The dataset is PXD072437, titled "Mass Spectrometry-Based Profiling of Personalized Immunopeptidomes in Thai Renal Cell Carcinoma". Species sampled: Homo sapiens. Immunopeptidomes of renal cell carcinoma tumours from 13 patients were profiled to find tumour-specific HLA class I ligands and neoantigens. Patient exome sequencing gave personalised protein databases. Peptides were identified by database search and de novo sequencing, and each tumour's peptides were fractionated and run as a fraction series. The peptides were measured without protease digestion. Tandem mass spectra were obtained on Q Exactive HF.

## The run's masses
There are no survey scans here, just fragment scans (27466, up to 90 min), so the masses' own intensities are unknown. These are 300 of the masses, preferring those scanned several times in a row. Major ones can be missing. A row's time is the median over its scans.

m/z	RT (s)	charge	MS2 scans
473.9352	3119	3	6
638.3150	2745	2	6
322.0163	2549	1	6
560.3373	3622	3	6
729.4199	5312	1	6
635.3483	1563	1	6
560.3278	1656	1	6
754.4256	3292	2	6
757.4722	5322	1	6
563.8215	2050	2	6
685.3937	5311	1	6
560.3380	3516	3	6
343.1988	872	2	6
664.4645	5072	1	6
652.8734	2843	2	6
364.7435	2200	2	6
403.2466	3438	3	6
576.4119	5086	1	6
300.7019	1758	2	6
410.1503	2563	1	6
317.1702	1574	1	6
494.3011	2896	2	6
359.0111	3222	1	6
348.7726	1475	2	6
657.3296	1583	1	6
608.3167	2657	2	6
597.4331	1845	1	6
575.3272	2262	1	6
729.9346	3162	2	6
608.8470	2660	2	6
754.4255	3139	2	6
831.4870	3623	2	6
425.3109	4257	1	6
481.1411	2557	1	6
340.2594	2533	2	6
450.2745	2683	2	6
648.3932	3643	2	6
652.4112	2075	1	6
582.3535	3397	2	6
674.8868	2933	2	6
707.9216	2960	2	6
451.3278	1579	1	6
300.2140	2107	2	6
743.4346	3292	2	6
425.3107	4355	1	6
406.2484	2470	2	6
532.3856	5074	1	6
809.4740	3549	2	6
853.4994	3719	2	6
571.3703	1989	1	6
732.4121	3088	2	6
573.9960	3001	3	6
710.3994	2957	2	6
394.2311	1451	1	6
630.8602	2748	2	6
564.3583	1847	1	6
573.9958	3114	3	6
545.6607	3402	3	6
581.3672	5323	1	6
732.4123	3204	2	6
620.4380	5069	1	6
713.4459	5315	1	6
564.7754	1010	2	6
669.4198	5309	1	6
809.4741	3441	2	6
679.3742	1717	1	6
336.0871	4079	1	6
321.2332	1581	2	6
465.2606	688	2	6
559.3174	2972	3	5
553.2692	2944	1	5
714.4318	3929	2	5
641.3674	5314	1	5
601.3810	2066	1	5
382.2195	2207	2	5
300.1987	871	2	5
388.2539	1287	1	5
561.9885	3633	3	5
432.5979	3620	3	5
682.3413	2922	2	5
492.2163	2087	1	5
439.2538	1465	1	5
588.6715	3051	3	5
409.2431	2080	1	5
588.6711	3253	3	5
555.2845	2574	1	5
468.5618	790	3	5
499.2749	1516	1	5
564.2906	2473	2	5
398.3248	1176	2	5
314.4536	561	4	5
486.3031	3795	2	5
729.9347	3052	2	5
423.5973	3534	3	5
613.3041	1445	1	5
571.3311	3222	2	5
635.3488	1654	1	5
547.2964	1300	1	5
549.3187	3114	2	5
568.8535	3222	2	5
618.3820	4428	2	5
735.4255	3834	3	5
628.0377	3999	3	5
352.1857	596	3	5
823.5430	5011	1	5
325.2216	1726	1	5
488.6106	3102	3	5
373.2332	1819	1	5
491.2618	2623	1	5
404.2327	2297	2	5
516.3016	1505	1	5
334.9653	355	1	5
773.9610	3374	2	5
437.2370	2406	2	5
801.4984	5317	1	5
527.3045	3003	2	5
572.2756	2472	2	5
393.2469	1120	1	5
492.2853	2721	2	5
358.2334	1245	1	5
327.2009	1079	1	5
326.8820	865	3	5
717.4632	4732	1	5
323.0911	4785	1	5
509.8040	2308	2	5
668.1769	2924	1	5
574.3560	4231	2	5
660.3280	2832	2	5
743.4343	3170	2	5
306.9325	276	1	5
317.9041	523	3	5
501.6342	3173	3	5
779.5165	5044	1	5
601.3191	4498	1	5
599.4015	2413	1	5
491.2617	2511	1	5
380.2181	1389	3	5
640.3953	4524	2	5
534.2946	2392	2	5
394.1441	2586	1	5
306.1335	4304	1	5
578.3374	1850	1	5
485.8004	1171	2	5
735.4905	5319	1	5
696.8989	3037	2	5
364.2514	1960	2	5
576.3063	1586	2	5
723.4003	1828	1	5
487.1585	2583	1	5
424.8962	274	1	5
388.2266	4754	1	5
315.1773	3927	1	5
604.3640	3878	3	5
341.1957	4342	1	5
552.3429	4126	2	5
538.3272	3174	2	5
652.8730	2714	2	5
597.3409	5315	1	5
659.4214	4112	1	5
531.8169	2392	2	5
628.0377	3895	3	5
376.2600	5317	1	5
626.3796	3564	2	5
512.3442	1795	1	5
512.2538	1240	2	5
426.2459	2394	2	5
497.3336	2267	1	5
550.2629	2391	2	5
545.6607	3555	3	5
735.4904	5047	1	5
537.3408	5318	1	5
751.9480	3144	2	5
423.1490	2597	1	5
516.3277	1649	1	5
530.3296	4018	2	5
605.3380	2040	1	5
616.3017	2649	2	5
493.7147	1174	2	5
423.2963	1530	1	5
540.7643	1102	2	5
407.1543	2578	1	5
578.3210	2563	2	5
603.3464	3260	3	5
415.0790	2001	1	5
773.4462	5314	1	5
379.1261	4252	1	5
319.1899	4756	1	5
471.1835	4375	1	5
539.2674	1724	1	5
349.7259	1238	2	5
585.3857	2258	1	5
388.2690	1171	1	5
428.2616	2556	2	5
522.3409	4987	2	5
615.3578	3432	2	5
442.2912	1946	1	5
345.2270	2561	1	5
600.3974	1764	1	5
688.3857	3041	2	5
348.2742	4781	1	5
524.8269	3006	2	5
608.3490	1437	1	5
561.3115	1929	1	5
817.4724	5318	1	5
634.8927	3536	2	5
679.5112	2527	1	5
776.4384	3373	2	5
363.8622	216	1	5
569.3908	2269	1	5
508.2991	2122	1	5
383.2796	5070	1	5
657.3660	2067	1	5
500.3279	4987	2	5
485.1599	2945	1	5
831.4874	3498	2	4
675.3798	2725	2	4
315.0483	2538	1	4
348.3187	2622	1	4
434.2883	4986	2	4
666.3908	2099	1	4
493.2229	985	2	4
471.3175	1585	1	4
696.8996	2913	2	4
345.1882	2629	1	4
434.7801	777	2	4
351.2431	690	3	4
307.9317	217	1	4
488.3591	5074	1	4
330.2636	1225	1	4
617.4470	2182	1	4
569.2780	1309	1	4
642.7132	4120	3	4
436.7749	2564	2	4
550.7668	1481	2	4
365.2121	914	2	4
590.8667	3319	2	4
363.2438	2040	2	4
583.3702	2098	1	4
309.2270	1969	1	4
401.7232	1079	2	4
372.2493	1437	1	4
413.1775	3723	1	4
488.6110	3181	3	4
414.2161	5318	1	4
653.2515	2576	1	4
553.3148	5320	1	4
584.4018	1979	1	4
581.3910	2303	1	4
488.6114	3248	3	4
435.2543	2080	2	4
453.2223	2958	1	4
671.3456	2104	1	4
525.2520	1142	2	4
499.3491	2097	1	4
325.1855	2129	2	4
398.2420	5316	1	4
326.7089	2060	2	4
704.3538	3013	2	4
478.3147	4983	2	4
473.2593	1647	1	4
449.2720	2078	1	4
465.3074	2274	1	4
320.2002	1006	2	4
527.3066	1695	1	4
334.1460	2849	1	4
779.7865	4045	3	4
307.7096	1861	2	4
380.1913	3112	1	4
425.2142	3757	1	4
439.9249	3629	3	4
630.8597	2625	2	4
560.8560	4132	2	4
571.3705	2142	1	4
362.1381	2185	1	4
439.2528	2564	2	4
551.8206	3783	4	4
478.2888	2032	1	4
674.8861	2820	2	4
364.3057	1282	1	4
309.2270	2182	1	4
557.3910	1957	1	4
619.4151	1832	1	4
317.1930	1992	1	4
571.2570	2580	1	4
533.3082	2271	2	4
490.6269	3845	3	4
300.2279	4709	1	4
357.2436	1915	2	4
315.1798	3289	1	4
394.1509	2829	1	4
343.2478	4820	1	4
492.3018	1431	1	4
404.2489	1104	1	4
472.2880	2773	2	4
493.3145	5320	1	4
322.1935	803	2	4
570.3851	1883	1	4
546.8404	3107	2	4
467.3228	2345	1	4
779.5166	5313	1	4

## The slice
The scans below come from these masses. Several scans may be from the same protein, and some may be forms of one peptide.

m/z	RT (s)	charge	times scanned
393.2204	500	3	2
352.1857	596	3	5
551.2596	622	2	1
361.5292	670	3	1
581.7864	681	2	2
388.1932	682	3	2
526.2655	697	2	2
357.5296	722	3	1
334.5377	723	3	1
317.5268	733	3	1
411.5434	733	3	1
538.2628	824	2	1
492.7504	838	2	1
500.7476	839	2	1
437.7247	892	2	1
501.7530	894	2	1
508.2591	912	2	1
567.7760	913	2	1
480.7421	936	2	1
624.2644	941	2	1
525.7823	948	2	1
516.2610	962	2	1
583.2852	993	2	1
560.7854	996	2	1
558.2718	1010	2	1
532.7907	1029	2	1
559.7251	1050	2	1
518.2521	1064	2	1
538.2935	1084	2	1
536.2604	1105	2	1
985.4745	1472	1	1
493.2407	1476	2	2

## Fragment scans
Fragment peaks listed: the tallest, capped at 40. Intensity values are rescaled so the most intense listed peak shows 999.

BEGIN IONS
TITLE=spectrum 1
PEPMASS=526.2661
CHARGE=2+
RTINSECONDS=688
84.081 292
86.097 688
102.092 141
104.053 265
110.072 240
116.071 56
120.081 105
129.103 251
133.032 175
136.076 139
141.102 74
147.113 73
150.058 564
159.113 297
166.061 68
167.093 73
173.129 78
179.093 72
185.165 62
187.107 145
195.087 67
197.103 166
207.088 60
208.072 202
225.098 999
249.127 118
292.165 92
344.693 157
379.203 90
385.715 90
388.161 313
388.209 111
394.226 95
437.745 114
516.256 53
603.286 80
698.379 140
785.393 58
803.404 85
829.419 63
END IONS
Fragment annotation: imm(K-NH3) 84.081, imm(L/I) 86.097, imm(M) 104.053, imm(H) 110.072, imm(Y) 136.076, y1 150.058, int. SV-CO 159.113, int. SV 187.107, a2 197.103, b2-H2O 207.088, b2 225.098, y2 249.127, int. YK 292.165, b3 388.161, b4 516.256, b5 603.286, b7-H2O 785.393, b7 803.404
Suggested sequence: SHYKSISVM - 0.99
From: Low-density lipoprotein receptor-related protein 2 (LRP2, P98164)

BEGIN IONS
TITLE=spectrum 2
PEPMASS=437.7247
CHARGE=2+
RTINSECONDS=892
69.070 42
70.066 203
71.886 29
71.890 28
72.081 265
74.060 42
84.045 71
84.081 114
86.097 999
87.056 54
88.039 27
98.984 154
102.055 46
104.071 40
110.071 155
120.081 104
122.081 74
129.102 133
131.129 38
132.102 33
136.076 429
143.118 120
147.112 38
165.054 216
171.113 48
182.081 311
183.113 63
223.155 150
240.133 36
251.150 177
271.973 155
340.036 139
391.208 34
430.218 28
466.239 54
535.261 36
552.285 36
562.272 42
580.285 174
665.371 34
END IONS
Fragment annotation: imm(T) 74.060, imm(L/I) 86.097, imm(N) 87.056, imm(H) 110.071, imm(Y) 136.076, int. IG-CO 143.118, int. IG 171.113, y1 182.081, a2 223.155, b2 251.150, b4-H2O 391.208, b5 466.239, a6 552.285, b6-H2O 562.272, b6 580.285
Suggested sequence: HIGTGNLY - 0.95
From: Forkhead box protein J3 (FOXJ3, Q9UPW0)

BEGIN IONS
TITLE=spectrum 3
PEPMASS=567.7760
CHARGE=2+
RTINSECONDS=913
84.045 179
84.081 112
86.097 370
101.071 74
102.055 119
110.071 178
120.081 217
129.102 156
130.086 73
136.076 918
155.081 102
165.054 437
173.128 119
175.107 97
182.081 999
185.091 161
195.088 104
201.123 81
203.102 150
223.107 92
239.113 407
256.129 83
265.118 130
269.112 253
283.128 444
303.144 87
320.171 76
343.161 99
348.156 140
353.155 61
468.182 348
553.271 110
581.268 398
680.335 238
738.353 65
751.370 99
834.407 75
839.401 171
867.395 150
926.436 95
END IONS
Fragment annotation: imm(L/I) 86.097, imm(H) 110.071, imm(Y) 136.076, int. TT-CO 175.107, y1 182.081, int. TT-H2O 185.091, int. TT 203.102, b2 239.113, y2-H2O 265.118, y2 283.128, int. NDI 343.161, b3 353.155, b4 468.182, a5 553.271, b5 581.268, b6 680.335, b7 751.370, b8-H2O 834.407
Suggested sequence: THNDIVATTY - 0.99
From: Dysferlin (DYSF, O75923)

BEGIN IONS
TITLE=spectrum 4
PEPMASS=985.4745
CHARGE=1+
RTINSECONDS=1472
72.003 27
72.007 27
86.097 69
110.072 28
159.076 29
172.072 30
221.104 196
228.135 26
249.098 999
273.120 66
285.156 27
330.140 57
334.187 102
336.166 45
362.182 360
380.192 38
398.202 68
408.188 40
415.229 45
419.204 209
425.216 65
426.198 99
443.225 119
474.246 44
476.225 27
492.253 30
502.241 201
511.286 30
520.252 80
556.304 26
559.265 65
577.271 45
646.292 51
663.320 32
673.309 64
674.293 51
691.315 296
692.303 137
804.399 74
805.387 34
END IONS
Relative to scan 2, the neutral mass is about 111.03 Da heavier. Moved by the same mass: scan 2's b2 to 362.182 (b3 here), b5 to 577.271 (b6 here), b6 to 691.315 (b7 here).
Fragment annotation: imm(L/I) 86.097, imm(H) 110.072, int. GT 159.076, int. GN 172.072, a2 221.104, int. NL 228.135, b2 249.098, int. TGN 273.120, int. GNL 285.156, int. GTGN 330.140, a3 334.187, b3 362.182, b4 419.204, a5 492.253, b5-H2O 502.241, b5 520.252, b6-H2O 559.265, b6 577.271, a7 663.320, b7-H2O 673.309, b7-NH3 674.293, b7 691.315, b8 804.399
Suggested sequence: (-17.03)-QHIGTGNLY - 0.99
From: Forkhead box protein J3 (FOXJ3, Q9UPW0)

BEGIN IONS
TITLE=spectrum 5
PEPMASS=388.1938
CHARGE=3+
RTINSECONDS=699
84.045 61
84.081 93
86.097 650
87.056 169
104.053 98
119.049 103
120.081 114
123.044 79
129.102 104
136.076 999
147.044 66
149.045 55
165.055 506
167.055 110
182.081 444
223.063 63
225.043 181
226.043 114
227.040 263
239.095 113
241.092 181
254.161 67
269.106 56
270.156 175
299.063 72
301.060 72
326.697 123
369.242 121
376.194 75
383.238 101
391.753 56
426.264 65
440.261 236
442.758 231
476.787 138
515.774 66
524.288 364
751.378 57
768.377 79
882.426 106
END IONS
Fragment annotation: imm(E-H2O) 84.045, imm(L/I) 86.097, imm(N) 87.056, imm(M) 104.053, imm(Y) 136.076, y1 182.081, b2 269.106, b6 768.377, b7 882.426
Suggested sequence: MHRLTENVY - 0.98
From: BAR/IMD domain-containing adapter protein 2 (BAIAP2, Q9UQB8)

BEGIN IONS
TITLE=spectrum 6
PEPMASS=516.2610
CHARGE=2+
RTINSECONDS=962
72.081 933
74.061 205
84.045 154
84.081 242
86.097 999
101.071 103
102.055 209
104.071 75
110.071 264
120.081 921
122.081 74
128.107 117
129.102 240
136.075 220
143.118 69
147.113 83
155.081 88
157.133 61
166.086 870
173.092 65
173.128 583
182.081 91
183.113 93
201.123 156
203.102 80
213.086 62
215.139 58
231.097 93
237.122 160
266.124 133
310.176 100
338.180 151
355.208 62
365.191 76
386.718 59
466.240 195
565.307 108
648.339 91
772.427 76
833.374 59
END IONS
Fragment annotation: imm(V) 72.081, a1 74.061, imm(E-H2O) 84.045, imm(Q) 101.071, imm(E) 102.055, imm(H) 110.071, imm(F) 120.081, y1 166.086, a2 173.128, b2-H2O 183.113, b2 201.123, int. TE-CO 203.102, int. TE-H2O 213.086, int. TE 231.097, y2 237.122, int. HQ 266.124, b3 338.180, int. VHQ 365.191, b4 466.240, b5 565.307, b6-H2O 648.339
Suggested sequence: TVHQVTEAF - 0.99
From: Succinate--CoA ligase [ADP-forming] subunit beta, mitochondrial (SUCLA2, Q9P2R7)

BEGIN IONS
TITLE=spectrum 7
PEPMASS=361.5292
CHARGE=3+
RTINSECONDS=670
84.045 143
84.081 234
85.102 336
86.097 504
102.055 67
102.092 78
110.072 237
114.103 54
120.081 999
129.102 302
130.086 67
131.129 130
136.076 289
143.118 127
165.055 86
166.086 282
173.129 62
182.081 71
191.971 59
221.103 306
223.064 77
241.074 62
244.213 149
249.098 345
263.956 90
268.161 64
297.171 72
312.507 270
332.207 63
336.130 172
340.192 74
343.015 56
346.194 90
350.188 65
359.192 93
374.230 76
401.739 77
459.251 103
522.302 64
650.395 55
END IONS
Fragment annotation: a1 84.045, imm(K-NH3) 84.081, imm(L/I) 86.097, imm(H) 110.072, imm(F) 120.081, y1 166.086, a2 221.103, b2 249.098, b3 336.130, b6-H2O++ 350.188, b6++ 359.192, y6++ 374.230, b8++ 459.251, y4 522.302, y5 650.395
Suggested sequence: (-17.03)-QHSPKRISF - 0.99
From: Mediator of RNA polymerase II transcription subunit 23 (MED23, Q9ULK4)

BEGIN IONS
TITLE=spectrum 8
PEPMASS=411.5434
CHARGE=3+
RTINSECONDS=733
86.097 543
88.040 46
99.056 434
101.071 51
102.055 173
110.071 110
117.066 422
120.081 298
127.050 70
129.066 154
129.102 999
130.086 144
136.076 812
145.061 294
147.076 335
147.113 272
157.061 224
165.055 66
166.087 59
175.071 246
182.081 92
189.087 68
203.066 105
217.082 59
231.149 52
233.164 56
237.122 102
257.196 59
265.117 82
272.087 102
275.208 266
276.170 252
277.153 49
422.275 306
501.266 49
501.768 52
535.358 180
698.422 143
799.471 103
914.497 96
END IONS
Fragment annotation: imm(L/I) 86.097, imm(D) 88.040, a2 117.066, imm(F) 120.081, b2-H2O 127.050, y1-H2O 129.102, y1-NH3 130.086, imm(Y) 136.076, b2 145.061, int. SS-CO 147.076, y1 147.113, int. SS-H2O 157.061, int. SS 175.071, int. DT-CO 189.087, int. SD 203.066, int. DT 217.082, int. TY-CO 237.122, y2-H2O 257.196, int. TY 265.117, y2 275.208, int. FK 276.170, int. YL 277.153, y3 422.275, y8++ 501.266, y8++ isotope 501.768, y4 535.358, y5 698.422, y6 799.471, y7 914.497
Suggested sequence: GSSSDTYLFKK - 0.99
From: RNA-binding protein 43 (RBM43, Q6ZSC3)

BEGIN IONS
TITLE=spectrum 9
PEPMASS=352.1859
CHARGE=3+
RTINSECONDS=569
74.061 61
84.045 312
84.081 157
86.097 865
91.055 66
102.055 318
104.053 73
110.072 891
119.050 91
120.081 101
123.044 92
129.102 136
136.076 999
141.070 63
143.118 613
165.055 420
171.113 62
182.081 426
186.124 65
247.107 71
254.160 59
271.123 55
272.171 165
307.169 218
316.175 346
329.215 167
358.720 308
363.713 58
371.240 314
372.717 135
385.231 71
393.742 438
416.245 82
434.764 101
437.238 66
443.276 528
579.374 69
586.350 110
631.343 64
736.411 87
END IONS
Fragment annotation: imm(E-H2O) 84.045, imm(L/I) 86.097, imm(E) 102.055, imm(H) 110.072, imm(Y) 136.076, y1 182.081, b5-H2O++ 307.169, b5++ 316.175, b6-H2O++ 363.713, b6++ 372.717, b7++ 437.238, b5 631.343
Suggested sequence: HHRISLEY - 0.90
From: E3 ubiquitin-protein ligase BRE1B (RNF40, O75150)

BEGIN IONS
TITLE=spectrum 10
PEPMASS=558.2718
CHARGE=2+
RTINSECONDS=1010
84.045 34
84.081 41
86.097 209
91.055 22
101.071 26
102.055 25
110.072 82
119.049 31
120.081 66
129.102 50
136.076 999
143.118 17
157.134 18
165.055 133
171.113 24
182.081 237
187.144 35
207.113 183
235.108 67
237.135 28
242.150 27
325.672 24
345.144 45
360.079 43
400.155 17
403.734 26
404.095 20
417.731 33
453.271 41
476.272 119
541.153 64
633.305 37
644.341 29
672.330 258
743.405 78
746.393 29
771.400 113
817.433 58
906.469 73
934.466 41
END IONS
Fragment annotation: imm(E-H2O) 84.045, imm(L/I) 86.097, imm(E) 102.055, imm(Y) 136.076, y1 182.081, a2 187.144, y2 345.144, a6 644.341, b6 672.330, a7 743.405, b7 771.400, a8 906.469, b8 934.466
Suggested sequence: TIRDGEVYY - 0.90
From: Beta,beta-carotene 15,15'-dioxygenase (BCO1, Q9HAY6)

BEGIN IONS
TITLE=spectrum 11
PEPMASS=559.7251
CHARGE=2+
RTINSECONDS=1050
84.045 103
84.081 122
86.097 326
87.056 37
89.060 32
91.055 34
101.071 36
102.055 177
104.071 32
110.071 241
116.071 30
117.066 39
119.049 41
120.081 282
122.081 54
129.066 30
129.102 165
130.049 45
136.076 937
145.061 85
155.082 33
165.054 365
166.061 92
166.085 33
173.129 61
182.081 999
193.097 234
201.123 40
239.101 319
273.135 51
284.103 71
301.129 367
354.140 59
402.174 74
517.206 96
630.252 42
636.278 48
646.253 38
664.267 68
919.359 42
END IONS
Fragment annotation: imm(E-H2O) 84.045, imm(E) 102.055, imm(H) 110.071, int. SG-CO 117.066, imm(F) 120.081, imm(Y) 136.076, int. SG 145.061, y1 182.081, y2 239.101, a2 273.135, b2 301.129, int. HTD 354.140, b3 402.174, b4 517.206, a5 636.278, b5-H2O 646.253, b5 664.267, b8-H2O 919.359
Suggested sequence: YHTDFESGY - 0.95
From: Autotaxin (ENPP2, Q13822)

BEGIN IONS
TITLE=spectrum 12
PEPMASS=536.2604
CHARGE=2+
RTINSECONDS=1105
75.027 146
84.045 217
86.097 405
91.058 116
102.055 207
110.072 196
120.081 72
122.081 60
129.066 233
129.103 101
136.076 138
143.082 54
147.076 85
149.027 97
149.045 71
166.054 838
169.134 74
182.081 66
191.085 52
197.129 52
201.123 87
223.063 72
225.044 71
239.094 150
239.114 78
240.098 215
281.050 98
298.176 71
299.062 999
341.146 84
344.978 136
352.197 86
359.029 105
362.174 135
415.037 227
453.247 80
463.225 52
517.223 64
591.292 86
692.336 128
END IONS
Fragment annotation: imm(E-H2O) 84.045, imm(L/I) 86.097, a1 102.055, imm(H) 110.072, y1 166.054, y2-CH4SO 201.123, b2-H2O 240.098, y3-CH4SO 298.176, b3-H2O 341.146, int. TLH 352.197, y3 362.174, int. TLHT 453.247, y4 463.225, b5-H2O 591.292, b6-H2O 692.336
Suggested sequence: EQTLHTPVM(+15.99) - 0.90
From: Cohesin subunit SA-2 (STAG2, Q8N3U4)

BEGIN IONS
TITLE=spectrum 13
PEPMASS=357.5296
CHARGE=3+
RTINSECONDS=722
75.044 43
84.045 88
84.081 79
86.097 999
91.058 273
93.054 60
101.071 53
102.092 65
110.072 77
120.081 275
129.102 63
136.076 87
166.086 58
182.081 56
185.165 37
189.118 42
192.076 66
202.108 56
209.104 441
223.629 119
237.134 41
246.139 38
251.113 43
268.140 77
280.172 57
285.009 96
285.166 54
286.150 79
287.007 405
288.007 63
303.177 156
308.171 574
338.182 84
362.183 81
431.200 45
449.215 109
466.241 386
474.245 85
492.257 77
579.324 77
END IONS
Fragment annotation: imm(Q-NH3) 84.045, imm(L/I) 86.097, imm(Q) 101.071, imm(H) 110.072, imm(Y) 136.076, y1 182.081, b2 209.104, int. HV 237.134, int. QR 285.166, b6++ 303.177, b3 308.171, y2 338.182, y3-NH3 449.215, y3 466.241, b5-H2O 474.245, b5 492.257, y4 579.324
Suggested sequence: AHVPSLQRY - 0.99
From: Acetyl-coenzyme A synthetase, cytoplasmic (ACSS2, Q9NR19)

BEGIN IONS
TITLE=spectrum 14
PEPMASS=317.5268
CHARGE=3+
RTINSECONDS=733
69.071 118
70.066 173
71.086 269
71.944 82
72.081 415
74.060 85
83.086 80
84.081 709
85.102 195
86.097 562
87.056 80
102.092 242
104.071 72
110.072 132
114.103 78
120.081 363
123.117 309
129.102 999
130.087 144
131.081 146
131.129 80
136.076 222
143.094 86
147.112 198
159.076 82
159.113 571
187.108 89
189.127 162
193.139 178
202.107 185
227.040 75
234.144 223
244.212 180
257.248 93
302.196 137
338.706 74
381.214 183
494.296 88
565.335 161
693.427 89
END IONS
Fragment annotation: imm(V) 72.081, y1++ 74.060, imm(K-NH3) 84.081, imm(L/I) 86.097, imm(F) 120.081, y1-H2O 129.102, y1-NH3 130.087, a2 131.081, y1 147.112, b2 159.076, y2 234.144, y6-NH3++ 338.706, y3 381.214, y4 494.296, y5 565.335, y6 693.427
Suggested sequence: ASVKAIFSK - 0.99
From: Sister chromatid cohesion protein PDS5 homolog B (PDS5B, Q9NTI5)

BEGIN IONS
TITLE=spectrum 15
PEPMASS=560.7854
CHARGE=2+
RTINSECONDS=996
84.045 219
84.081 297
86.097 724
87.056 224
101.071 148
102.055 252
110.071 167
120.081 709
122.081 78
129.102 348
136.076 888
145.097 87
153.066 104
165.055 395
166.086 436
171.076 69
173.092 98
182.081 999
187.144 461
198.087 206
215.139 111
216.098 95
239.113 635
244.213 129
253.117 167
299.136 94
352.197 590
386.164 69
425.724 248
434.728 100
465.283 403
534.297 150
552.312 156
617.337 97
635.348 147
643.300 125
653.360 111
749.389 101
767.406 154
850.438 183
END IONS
Fragment annotation: imm(L/I) 86.097, imm(N) 87.056, imm(H) 110.071, imm(Y) 136.076, int. TA-CO 145.097, int. TA 173.092, y1 182.081, int. TN-H2O 198.087, int. TN 216.098, b2 239.113, y2 253.117, b3 352.197, b8-H2O++ 425.724, b8++ 434.728, b4 465.283, b5-H2O 534.297, b5 552.312, b6-H2O 635.348, b6 653.360, b7-H2O 749.389, b7 767.406, b8-H2O 850.438
Suggested sequence: THLLSTNTAY - 0.99
From: Zinc finger protein 609 (ZNF609, O15014)

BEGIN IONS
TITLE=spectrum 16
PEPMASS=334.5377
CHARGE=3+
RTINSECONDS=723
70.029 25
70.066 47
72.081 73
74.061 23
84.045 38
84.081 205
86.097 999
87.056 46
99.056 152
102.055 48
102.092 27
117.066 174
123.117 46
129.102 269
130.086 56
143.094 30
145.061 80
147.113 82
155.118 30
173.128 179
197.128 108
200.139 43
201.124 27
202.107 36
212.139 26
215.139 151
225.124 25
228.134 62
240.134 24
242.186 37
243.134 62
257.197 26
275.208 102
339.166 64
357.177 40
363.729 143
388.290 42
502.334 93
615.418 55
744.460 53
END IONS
Fragment annotation: y1++ 74.061, imm(E-H2O) 84.045, imm(K-NH3) 84.081, imm(L/I) 86.097, imm(N) 87.056, imm(E) 102.055, a2 117.066, y1-H2O 129.102, y1-NH3 130.086, b2 145.061, y1 147.113, int. SI-CO 173.128, int. IN-CO 200.139, int. SI 201.124, int. IE-CO 215.139, int. IE-H2O 225.124, int. IN 228.134, b3-H2O 240.134, int. IK 242.186, int. IE 243.134, y2-H2O 257.197, y2 275.208, int. EIN-H2O 339.166, int. EIN 357.177, y6-H2O++ 363.729, y3 388.290, y4 502.334, y5 615.418, y6 744.460
Suggested sequence: GSIEINIKK - 0.99
From: LIM and calponin homology domains-containing protein 1 (LIMCH1, Q9UPQ0)

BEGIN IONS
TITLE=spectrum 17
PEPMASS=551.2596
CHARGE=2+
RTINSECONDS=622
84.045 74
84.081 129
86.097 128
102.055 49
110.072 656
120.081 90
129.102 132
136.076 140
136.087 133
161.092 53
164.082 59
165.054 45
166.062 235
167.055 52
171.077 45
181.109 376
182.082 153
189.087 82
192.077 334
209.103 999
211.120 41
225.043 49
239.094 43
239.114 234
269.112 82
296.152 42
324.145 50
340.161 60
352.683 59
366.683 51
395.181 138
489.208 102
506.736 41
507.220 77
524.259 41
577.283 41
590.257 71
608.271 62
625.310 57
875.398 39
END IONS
Fragment annotation: imm(H) 110.072, imm(Y) 136.076, int. TS-CO 161.092, int. TS-H2O 171.077, a2 181.109, y1 182.082, int. TS 189.087, b2 209.103, int. TH-CO 211.120, int. TH 239.114, y2 269.112, int. HW-CO 296.152, int. HW 324.145, int. THT 340.161, b6++ 366.683, b3 395.181, y4-H2O 489.208, y8-H2O++ 506.736, y4 507.220, int. HWVT 524.259, b5-H2O 577.283, y5-H2O 590.257, y5 608.271, y7-H2O 875.398
Suggested sequence: AHWVTHTSY - 0.98
From: Replication termination factor 2 (RTF2, Q9BY42)

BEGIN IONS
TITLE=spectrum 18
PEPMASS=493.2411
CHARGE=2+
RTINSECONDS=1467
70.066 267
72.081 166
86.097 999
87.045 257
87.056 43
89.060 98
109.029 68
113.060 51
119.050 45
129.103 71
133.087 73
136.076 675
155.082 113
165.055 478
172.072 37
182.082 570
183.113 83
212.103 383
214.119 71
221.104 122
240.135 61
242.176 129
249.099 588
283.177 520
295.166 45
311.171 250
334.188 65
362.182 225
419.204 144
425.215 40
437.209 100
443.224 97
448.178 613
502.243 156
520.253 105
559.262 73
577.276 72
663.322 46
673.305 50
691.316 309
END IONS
The same neutral mass as scan 4, at another charge and at about the same time. Recurring here: that scan's b2, b3, b4, b5, b6 and b7.
Fragment annotation: imm(L/I) 86.097, imm(N) 87.056, imm(Y) 136.076, int. GN 172.072, y1 182.082, a2 221.104, b2 249.099, y2 295.166, a3 334.188, b3 362.182, b4 419.204, b5-H2O 502.243, b5 520.253, b6-H2O 559.262, b6 577.276, a7 663.322, b7-H2O 673.305, b7 691.316
Suggested sequence: (-17.03)-QHIGTGNLY - 0.99
From: Forkhead box protein J3 (FOXJ3, Q9UPW0)

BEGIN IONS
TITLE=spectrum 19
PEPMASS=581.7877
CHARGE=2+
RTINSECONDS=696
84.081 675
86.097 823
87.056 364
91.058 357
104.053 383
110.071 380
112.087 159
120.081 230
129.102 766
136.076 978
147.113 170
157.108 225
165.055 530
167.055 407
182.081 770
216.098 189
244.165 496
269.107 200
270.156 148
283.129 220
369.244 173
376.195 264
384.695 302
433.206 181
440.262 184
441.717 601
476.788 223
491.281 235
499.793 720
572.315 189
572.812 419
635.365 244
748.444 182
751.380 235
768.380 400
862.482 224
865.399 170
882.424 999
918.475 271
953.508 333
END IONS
The same neutral mass as scan 5, in a different charge state and at about the same time. Shared peaks include that scan's b2, b6, b7 and y1.
Fragment annotation: imm(L/I) 86.097, imm(N) 87.056, imm(M) 104.053, imm(H) 110.071, imm(R-NH3) 112.087, imm(Y) 136.076, y1 182.081, b2 269.107, b6++ 384.695, b7-NH3++ 433.206, b7++ 441.717, b6 768.380, b7-NH3 865.399, b7 882.424
Suggested sequence: MHRLTENVY - 0.98
From: BAR/IMD domain-containing adapter protein 2 (BAIAP2, Q9UQB8)

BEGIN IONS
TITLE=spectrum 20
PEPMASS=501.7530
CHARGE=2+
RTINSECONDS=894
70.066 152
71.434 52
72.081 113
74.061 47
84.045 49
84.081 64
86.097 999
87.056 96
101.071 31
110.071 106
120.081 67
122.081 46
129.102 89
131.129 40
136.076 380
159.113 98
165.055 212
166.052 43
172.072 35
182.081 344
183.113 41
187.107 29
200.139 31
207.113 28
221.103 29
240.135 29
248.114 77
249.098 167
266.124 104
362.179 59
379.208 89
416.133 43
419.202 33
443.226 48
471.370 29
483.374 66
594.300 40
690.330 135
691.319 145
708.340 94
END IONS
Against scan 18, the neutral mass is about 17.02 Da heavier. The peaks in common include scan 18's y1. Moved by the same mass: that scan's b2 to 266.124, b3 to 379.208, b6 to 594.300, b7 to 708.340.
Fragment annotation: imm(T) 74.061, imm(Q-NH3) 84.045, imm(L/I) 86.097, imm(N) 87.056, a1 101.071, imm(H) 110.071, imm(Y) 136.076, int. GN 172.072, y1 182.081, b2-H2O 248.114, b2-NH3 249.098, b2 266.124, b3-NH3 362.179, b3 379.208, b4-NH3 419.202, b6 594.300, b7-H2O 690.330, b7-NH3 691.319, b7 708.340
Suggested sequence: QHIGTGNLY - 0.99
From: Forkhead box protein J3 (FOXJ3, Q9UPW0)

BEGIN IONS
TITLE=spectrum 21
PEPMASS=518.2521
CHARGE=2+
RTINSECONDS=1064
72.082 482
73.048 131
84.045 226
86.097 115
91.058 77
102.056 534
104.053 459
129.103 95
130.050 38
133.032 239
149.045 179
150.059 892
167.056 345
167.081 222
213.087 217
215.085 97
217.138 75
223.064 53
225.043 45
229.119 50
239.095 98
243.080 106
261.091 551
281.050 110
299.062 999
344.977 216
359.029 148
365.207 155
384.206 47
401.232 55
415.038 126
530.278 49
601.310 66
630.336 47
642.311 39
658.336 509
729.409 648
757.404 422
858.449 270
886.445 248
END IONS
Fragment annotation: imm(V) 72.082, imm(E-H2O) 84.045, imm(L/I) 86.097, imm(E) 102.056, imm(M) 104.053, y1 150.059, a2 217.138, int. VE 229.119, y2-H2O 261.091, b3-NH3 384.206, b3 401.232, b4 530.278, b5 601.310, a6 630.336, b6 658.336, a7 729.409, b7 757.404, a8 858.449, b8 886.445
Suggested sequence: MLREAGVEM - 0.99
From: Aspartate--tRNA ligase, cytoplasmic (DARS1, P14868)

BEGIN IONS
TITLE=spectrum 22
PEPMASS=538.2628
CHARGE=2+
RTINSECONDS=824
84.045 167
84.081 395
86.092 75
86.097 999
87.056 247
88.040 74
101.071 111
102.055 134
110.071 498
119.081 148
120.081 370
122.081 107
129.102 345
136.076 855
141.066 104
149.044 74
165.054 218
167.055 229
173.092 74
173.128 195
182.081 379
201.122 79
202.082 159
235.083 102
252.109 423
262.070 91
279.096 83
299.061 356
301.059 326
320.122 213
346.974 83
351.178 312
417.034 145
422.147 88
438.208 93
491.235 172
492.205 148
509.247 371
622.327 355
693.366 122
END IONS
Fragment annotation: imm(L/I) 86.097, a1 87.056, imm(H) 110.071, imm(Y) 136.076, y1 182.081, int. SN 202.082, b2-NH3 235.083, b2 252.109, y2-NH3 279.096, b3 351.178, b4 438.208, b5-H2O 491.235, b5 509.247, b6 622.327, b7 693.366
Suggested sequence: NHVSALASNY - 0.99
From: Multidrug resistance-associated protein 1 (ABCC1, P33527)

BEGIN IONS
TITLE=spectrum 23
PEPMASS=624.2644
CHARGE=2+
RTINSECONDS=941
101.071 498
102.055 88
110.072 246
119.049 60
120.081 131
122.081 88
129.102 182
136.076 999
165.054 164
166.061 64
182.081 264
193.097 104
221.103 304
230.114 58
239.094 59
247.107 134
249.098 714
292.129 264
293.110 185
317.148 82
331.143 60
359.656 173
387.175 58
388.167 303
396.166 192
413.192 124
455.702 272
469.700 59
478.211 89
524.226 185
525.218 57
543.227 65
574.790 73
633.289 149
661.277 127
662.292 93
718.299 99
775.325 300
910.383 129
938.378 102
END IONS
Fragment annotation: imm(Q) 101.071, imm(H) 110.072, imm(F) 120.081, imm(Y) 136.076, y1 182.081, a2 221.103, b2 249.098, y2-H2O 292.129, y2-NH3 293.110, b5++ 331.143, b6++ 359.656, b7++ 388.167, b3 396.166, int. HFQ 413.192, b8++ 469.700, b4 524.226, b9-NH3++ 525.218, a5 633.289, b5 661.277, b6 718.299, b7 775.325, b8 938.378
Suggested sequence: (-17.03)-QHFQHGGYQY - 0.99
From: Protein FAM98A (FAM98A, Q8NCA5)

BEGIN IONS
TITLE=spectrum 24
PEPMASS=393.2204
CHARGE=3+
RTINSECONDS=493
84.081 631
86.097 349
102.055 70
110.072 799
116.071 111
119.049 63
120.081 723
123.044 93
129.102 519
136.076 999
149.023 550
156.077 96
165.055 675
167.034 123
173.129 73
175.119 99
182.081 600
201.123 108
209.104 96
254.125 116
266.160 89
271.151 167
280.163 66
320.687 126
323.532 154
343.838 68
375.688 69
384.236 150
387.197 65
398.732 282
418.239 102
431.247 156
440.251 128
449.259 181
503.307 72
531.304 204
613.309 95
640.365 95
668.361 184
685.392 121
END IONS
Fragment annotation: imm(K-NH3) 84.081, imm(L/I) 86.097, imm(H) 110.072, imm(F) 120.081, imm(Y) 136.076, int. TV-CO 173.129, y1 182.081, int. TV 201.123, b2-NH3 254.125, int. HK 266.160, b2 271.151, b3 384.236, b6++ 398.732, b7-H2O++ 440.251, b7++ 449.259, a4 503.307, b4 531.304, a5 640.365, b5 668.361
Suggested sequence: NRLFHKTVY - 0.99
From: Etoposide-induced protein 2.4 homolog (EI24, O14681)

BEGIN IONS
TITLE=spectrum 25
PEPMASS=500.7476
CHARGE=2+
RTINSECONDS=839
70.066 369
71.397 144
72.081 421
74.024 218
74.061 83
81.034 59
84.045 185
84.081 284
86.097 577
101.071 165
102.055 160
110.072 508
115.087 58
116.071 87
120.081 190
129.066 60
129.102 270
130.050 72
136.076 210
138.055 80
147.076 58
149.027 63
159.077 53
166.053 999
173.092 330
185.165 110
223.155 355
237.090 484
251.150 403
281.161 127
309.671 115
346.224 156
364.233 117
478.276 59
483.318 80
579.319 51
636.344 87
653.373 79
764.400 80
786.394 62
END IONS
Fragment annotation: imm(T) 74.061, imm(Q-NH3) 84.045, imm(L/I) 86.097, imm(Q) 101.071, y1-CH4SO 102.055, imm(H) 110.072, int. TG 159.077, y1 166.053, y2-CH4SO 173.092, a2 223.155, y2 237.090, b2 251.150, b5-H2O++ 281.161, b6-H2O++ 309.671, b3-H2O 346.224, b3 364.233, b4 478.276, b5 579.319, b6 636.344, b7 764.400
Suggested sequence: HLINTGQAM(+15.99) - 0.99
From: Transcription factor Sp3 (SP3, Q02447)

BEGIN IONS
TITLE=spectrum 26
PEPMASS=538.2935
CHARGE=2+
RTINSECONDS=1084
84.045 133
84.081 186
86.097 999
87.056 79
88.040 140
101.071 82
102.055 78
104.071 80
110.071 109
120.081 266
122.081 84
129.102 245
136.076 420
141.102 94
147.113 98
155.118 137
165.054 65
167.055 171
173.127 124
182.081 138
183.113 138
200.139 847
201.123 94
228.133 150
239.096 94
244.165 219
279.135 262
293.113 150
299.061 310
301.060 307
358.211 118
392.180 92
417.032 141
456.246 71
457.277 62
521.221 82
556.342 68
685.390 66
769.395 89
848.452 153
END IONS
Fragment annotation: imm(E-H2O) 84.045, imm(K-NH3) 84.081, imm(L/I) 86.097, a1 87.056, imm(E) 102.055, y1-H2O 129.102, imm(Y) 136.076, y1 147.113, a2 200.139, b2 228.133, y2 244.165, int. YE 293.113, y3 358.211, int. YEV 392.180, y4 457.277, y5 556.342, y6 685.390, y7 848.452
Suggested sequence: NIYEVVNPK - 0.99
From: Copine-5 (CPNE5, Q9HCH3)

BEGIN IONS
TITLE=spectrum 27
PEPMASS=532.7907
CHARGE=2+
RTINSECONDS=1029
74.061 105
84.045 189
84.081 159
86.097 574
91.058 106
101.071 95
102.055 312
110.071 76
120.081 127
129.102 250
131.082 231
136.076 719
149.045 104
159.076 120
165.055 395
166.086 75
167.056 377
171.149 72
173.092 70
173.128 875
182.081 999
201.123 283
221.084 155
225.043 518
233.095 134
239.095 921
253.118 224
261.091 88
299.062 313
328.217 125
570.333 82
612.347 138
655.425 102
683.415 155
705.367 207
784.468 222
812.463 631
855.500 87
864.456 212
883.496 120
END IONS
Fragment annotation: a1 74.061, imm(E-H2O) 84.045, imm(L/I) 86.097, imm(E) 102.055, imm(Y) 136.076, a2 173.128, y1 182.081, b2 201.123, y2 253.118, b5 570.333, a6 655.425, b6 683.415, a7 784.468, b7 812.463, a8 855.500, y7 864.456, b8 883.496
Suggested sequence: TVVRNLEAY - 0.99
From: Eukaryotic translation initiation factor 2D (EIF2D, P41214)

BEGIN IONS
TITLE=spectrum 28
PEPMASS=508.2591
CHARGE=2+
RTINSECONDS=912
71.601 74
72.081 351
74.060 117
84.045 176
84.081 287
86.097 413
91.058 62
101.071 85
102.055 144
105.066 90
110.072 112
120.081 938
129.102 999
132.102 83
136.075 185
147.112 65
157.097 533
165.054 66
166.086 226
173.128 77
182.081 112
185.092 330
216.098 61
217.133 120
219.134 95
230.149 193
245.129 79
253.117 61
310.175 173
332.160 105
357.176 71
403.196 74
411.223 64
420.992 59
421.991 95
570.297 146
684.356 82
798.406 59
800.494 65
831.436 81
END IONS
Fragment annotation: imm(T) 74.060, imm(K-NH3) 84.081, imm(F) 120.081, imm(Y) 136.075, a2 157.097, y1 182.081, b2 185.092, y2 310.175, b3 332.160, b4 403.196, y3 411.223, y6 684.356
Suggested sequence: SPFATTTKY - 0.99
From: SH3 domain-binding protein 4 (SH3BP4, Q9P0V3)

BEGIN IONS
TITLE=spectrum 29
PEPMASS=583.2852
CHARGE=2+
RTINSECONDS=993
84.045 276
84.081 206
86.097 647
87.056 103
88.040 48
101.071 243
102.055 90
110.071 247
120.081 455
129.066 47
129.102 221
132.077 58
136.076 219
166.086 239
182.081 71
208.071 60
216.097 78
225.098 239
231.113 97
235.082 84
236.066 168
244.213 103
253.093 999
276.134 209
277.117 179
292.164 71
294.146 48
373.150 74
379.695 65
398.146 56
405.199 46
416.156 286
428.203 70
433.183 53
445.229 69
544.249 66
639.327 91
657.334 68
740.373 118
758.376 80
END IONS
Fragment annotation: imm(Q-NH3) 84.045, imm(K-NH3) 84.081, imm(L/I) 86.097, imm(N) 87.056, a1 88.040, imm(Q) 101.071, imm(H) 110.071, imm(F) 120.081, imm(Y) 136.076, y1 166.086, int. TN 216.097, a2 225.098, b2-H2O 235.082, b2 253.093, y2-H2O 276.134, y2-NH3 277.117, int. YK 292.164, y2 294.146, b6++ 379.695, b3-H2O 398.146, b3 416.156, b7-NH3++ 428.203, b4 544.249, b5-H2O 639.327, b5 657.334, b6-H2O 740.373, b6 758.376
Suggested sequence: DHYKLTNQF - 0.99
From: Synaptotagmin-like protein 2 (SYTL2, Q9HCH5)

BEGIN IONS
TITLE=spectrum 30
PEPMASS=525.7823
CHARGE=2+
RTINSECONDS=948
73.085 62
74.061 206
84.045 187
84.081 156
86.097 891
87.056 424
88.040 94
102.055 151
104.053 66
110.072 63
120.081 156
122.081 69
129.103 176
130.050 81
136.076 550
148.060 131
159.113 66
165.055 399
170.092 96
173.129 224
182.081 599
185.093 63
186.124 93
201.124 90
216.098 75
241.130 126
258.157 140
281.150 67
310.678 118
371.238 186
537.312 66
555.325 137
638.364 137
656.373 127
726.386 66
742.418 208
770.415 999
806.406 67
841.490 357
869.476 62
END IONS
Fragment annotation: a1 74.061, imm(L/I) 86.097, imm(N) 87.056, imm(Y) 136.076, y1 182.081, int. PS 185.093, int. TN 216.098, b2-NH3 241.130, b2 258.157, y2 281.150, b3 371.238, b5-H2O 537.312, b5 555.325, b6-H2O 638.364, b6 656.373, a7 742.418, b7 770.415, a8 841.490, b8 869.476
Suggested sequence: TRLPSTNVY - 0.99
From: Maltase-glucoamylase (MGAM, O43451)

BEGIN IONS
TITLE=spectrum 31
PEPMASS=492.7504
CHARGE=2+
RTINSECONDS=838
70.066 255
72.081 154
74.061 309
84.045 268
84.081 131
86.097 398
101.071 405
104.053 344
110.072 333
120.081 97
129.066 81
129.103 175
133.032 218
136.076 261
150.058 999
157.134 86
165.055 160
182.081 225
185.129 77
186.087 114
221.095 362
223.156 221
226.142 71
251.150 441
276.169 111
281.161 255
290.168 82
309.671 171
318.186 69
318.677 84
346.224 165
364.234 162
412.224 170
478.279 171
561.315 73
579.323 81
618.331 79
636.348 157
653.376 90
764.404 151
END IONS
Against scan 25, this peptide measures about 15.99 Da lighter. The peaks in common include scan 25's b2, b3, b4, b5, b6 and b7. Shifted by that mass: scan 25's y1 to 150.058, y2 to 221.095.
Fragment annotation: imm(T) 74.061, imm(Q-NH3) 84.045, imm(L/I) 86.097, imm(Q) 101.071, imm(M) 104.053, imm(H) 110.072, y1 150.058, int. GQ 186.087, y2 221.095, a2 223.156, b2 251.150, b5-H2O++ 281.161, b5++ 290.168, b6-H2O++ 309.671, b6++ 318.677, b3-H2O 346.224, b3 364.234, b4 478.279, b5-H2O 561.315, b5 579.323, b6-H2O 618.331, b6 636.348, b7 764.404
Suggested sequence: HLINTGQAM - 0.99
From: Transcription factor Sp3 (SP3, Q02447)

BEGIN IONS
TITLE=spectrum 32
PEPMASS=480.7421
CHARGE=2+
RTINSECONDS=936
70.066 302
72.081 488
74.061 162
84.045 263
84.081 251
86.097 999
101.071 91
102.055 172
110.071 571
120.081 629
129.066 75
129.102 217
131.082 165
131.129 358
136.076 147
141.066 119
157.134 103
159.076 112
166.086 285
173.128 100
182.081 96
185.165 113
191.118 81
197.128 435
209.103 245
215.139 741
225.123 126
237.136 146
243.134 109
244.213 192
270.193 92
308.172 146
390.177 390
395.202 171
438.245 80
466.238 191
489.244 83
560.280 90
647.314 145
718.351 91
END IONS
Fragment annotation: imm(V) 72.081, imm(E-H2O) 84.045, imm(L/I) 86.097, a1 102.055, imm(H) 110.071, int. AS-CO 131.082, imm(Y) 136.076, int. AS-H2O 141.066, int. AS 159.076, y1 182.081, int. HA 209.103, a2 215.139, b2-H2O 225.123, int. VH 237.136, b2 243.134, int. AVH 308.172, y3 390.177, int. SAVH 395.202, y4 489.244, y5 560.280, y6 647.314, y7 718.351
Suggested sequence: ELASAVHAY - 0.99
From: Gamma-tubulin complex component 3 (TUBGCP3, Q96CW5)

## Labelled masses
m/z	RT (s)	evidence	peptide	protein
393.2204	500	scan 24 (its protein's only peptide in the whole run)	NRLFHKTVY	EI24 (rests on one peptide)
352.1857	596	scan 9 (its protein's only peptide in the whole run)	HHRISLEY	RNF40 (rests on one peptide)
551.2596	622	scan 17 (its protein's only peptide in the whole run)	AHWVTHTSY	RTF2 (rests on one peptide)
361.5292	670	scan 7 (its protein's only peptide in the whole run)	(-17.03)-QHSPKRISF	MED23 (rests on one peptide)
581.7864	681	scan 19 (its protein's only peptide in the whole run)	MHRLTENVY	BAIAP2 (rests on one peptide)
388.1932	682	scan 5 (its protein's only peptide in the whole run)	MHRLTENVY	BAIAP2 (rests on one peptide)
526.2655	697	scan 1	SHYKSISVM	LRP2
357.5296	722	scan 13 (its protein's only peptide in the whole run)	AHVPSLQRY	ACSS2 (rests on one peptide)
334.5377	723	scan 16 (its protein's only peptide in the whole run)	GSIEINIKK	LIMCH1 (rests on one peptide)
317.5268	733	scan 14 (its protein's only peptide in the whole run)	ASVKAIFSK	PDS5B (rests on one peptide)
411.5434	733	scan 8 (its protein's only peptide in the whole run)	GSSSDTYLFKK	RBM43 (rests on one peptide)
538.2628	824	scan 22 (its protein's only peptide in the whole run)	NHVSALASNY	ABCC1 (rests on one peptide)
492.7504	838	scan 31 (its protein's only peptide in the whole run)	HLINTGQAM	SP3 (rests on one peptide)
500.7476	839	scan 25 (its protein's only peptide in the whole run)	HLINTGQAM(+15.99)	SP3 (rests on one peptide)
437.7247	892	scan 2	HIGTGNLY	FOXJ3
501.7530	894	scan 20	QHIGTGNLY	FOXJ3
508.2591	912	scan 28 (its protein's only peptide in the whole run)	SPFATTTKY	SH3BP4 (rests on one peptide)
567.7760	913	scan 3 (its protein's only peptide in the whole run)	THNDIVATTY	DYSF (rests on one peptide)
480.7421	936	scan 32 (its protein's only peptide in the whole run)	ELASAVHAY	TUBGCP3 (rests on one peptide)
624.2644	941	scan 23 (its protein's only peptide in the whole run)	(-17.03)-QHFQHGGYQY	FAM98A (rests on one peptide)
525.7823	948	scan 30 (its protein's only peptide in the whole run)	TRLPSTNVY	MGAM (rests on one peptide)
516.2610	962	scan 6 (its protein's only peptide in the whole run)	TVHQVTEAF	SUCLA2 (rests on one peptide)
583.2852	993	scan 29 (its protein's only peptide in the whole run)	DHYKLTNQF	SYTL2 (rests on one peptide)
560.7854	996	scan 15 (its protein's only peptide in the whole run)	THLLSTNTAY	ZNF609 (rests on one peptide)
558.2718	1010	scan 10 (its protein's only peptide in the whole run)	TIRDGEVYY	BCO1 (rests on one peptide)
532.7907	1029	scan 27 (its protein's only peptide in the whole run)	TVVRNLEAY	EIF2D (rests on one peptide)
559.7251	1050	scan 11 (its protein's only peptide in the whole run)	YHTDFESGY	ENPP2 (rests on one peptide)
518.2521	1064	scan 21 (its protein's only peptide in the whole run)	MLREAGVEM	DARS1 (rests on one peptide)
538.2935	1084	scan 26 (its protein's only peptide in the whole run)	NIYEVVNPK	CPNE5 (rests on one peptide)
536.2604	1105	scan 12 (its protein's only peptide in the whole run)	EQTLHTPVM(+15.99)	STAG2 (rests on one peptide)
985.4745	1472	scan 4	(-17.03)-QHIGTGNLY	FOXJ3
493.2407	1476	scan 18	(-17.03)-QHIGTGNLY	FOXJ3

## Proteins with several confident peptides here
- Scans 2, 4, 18 and 20: 2 peptides of Forkhead box protein J3 (FOXJ3, Q9UPW0). These scans cover residues 544-552 of its 622 residues.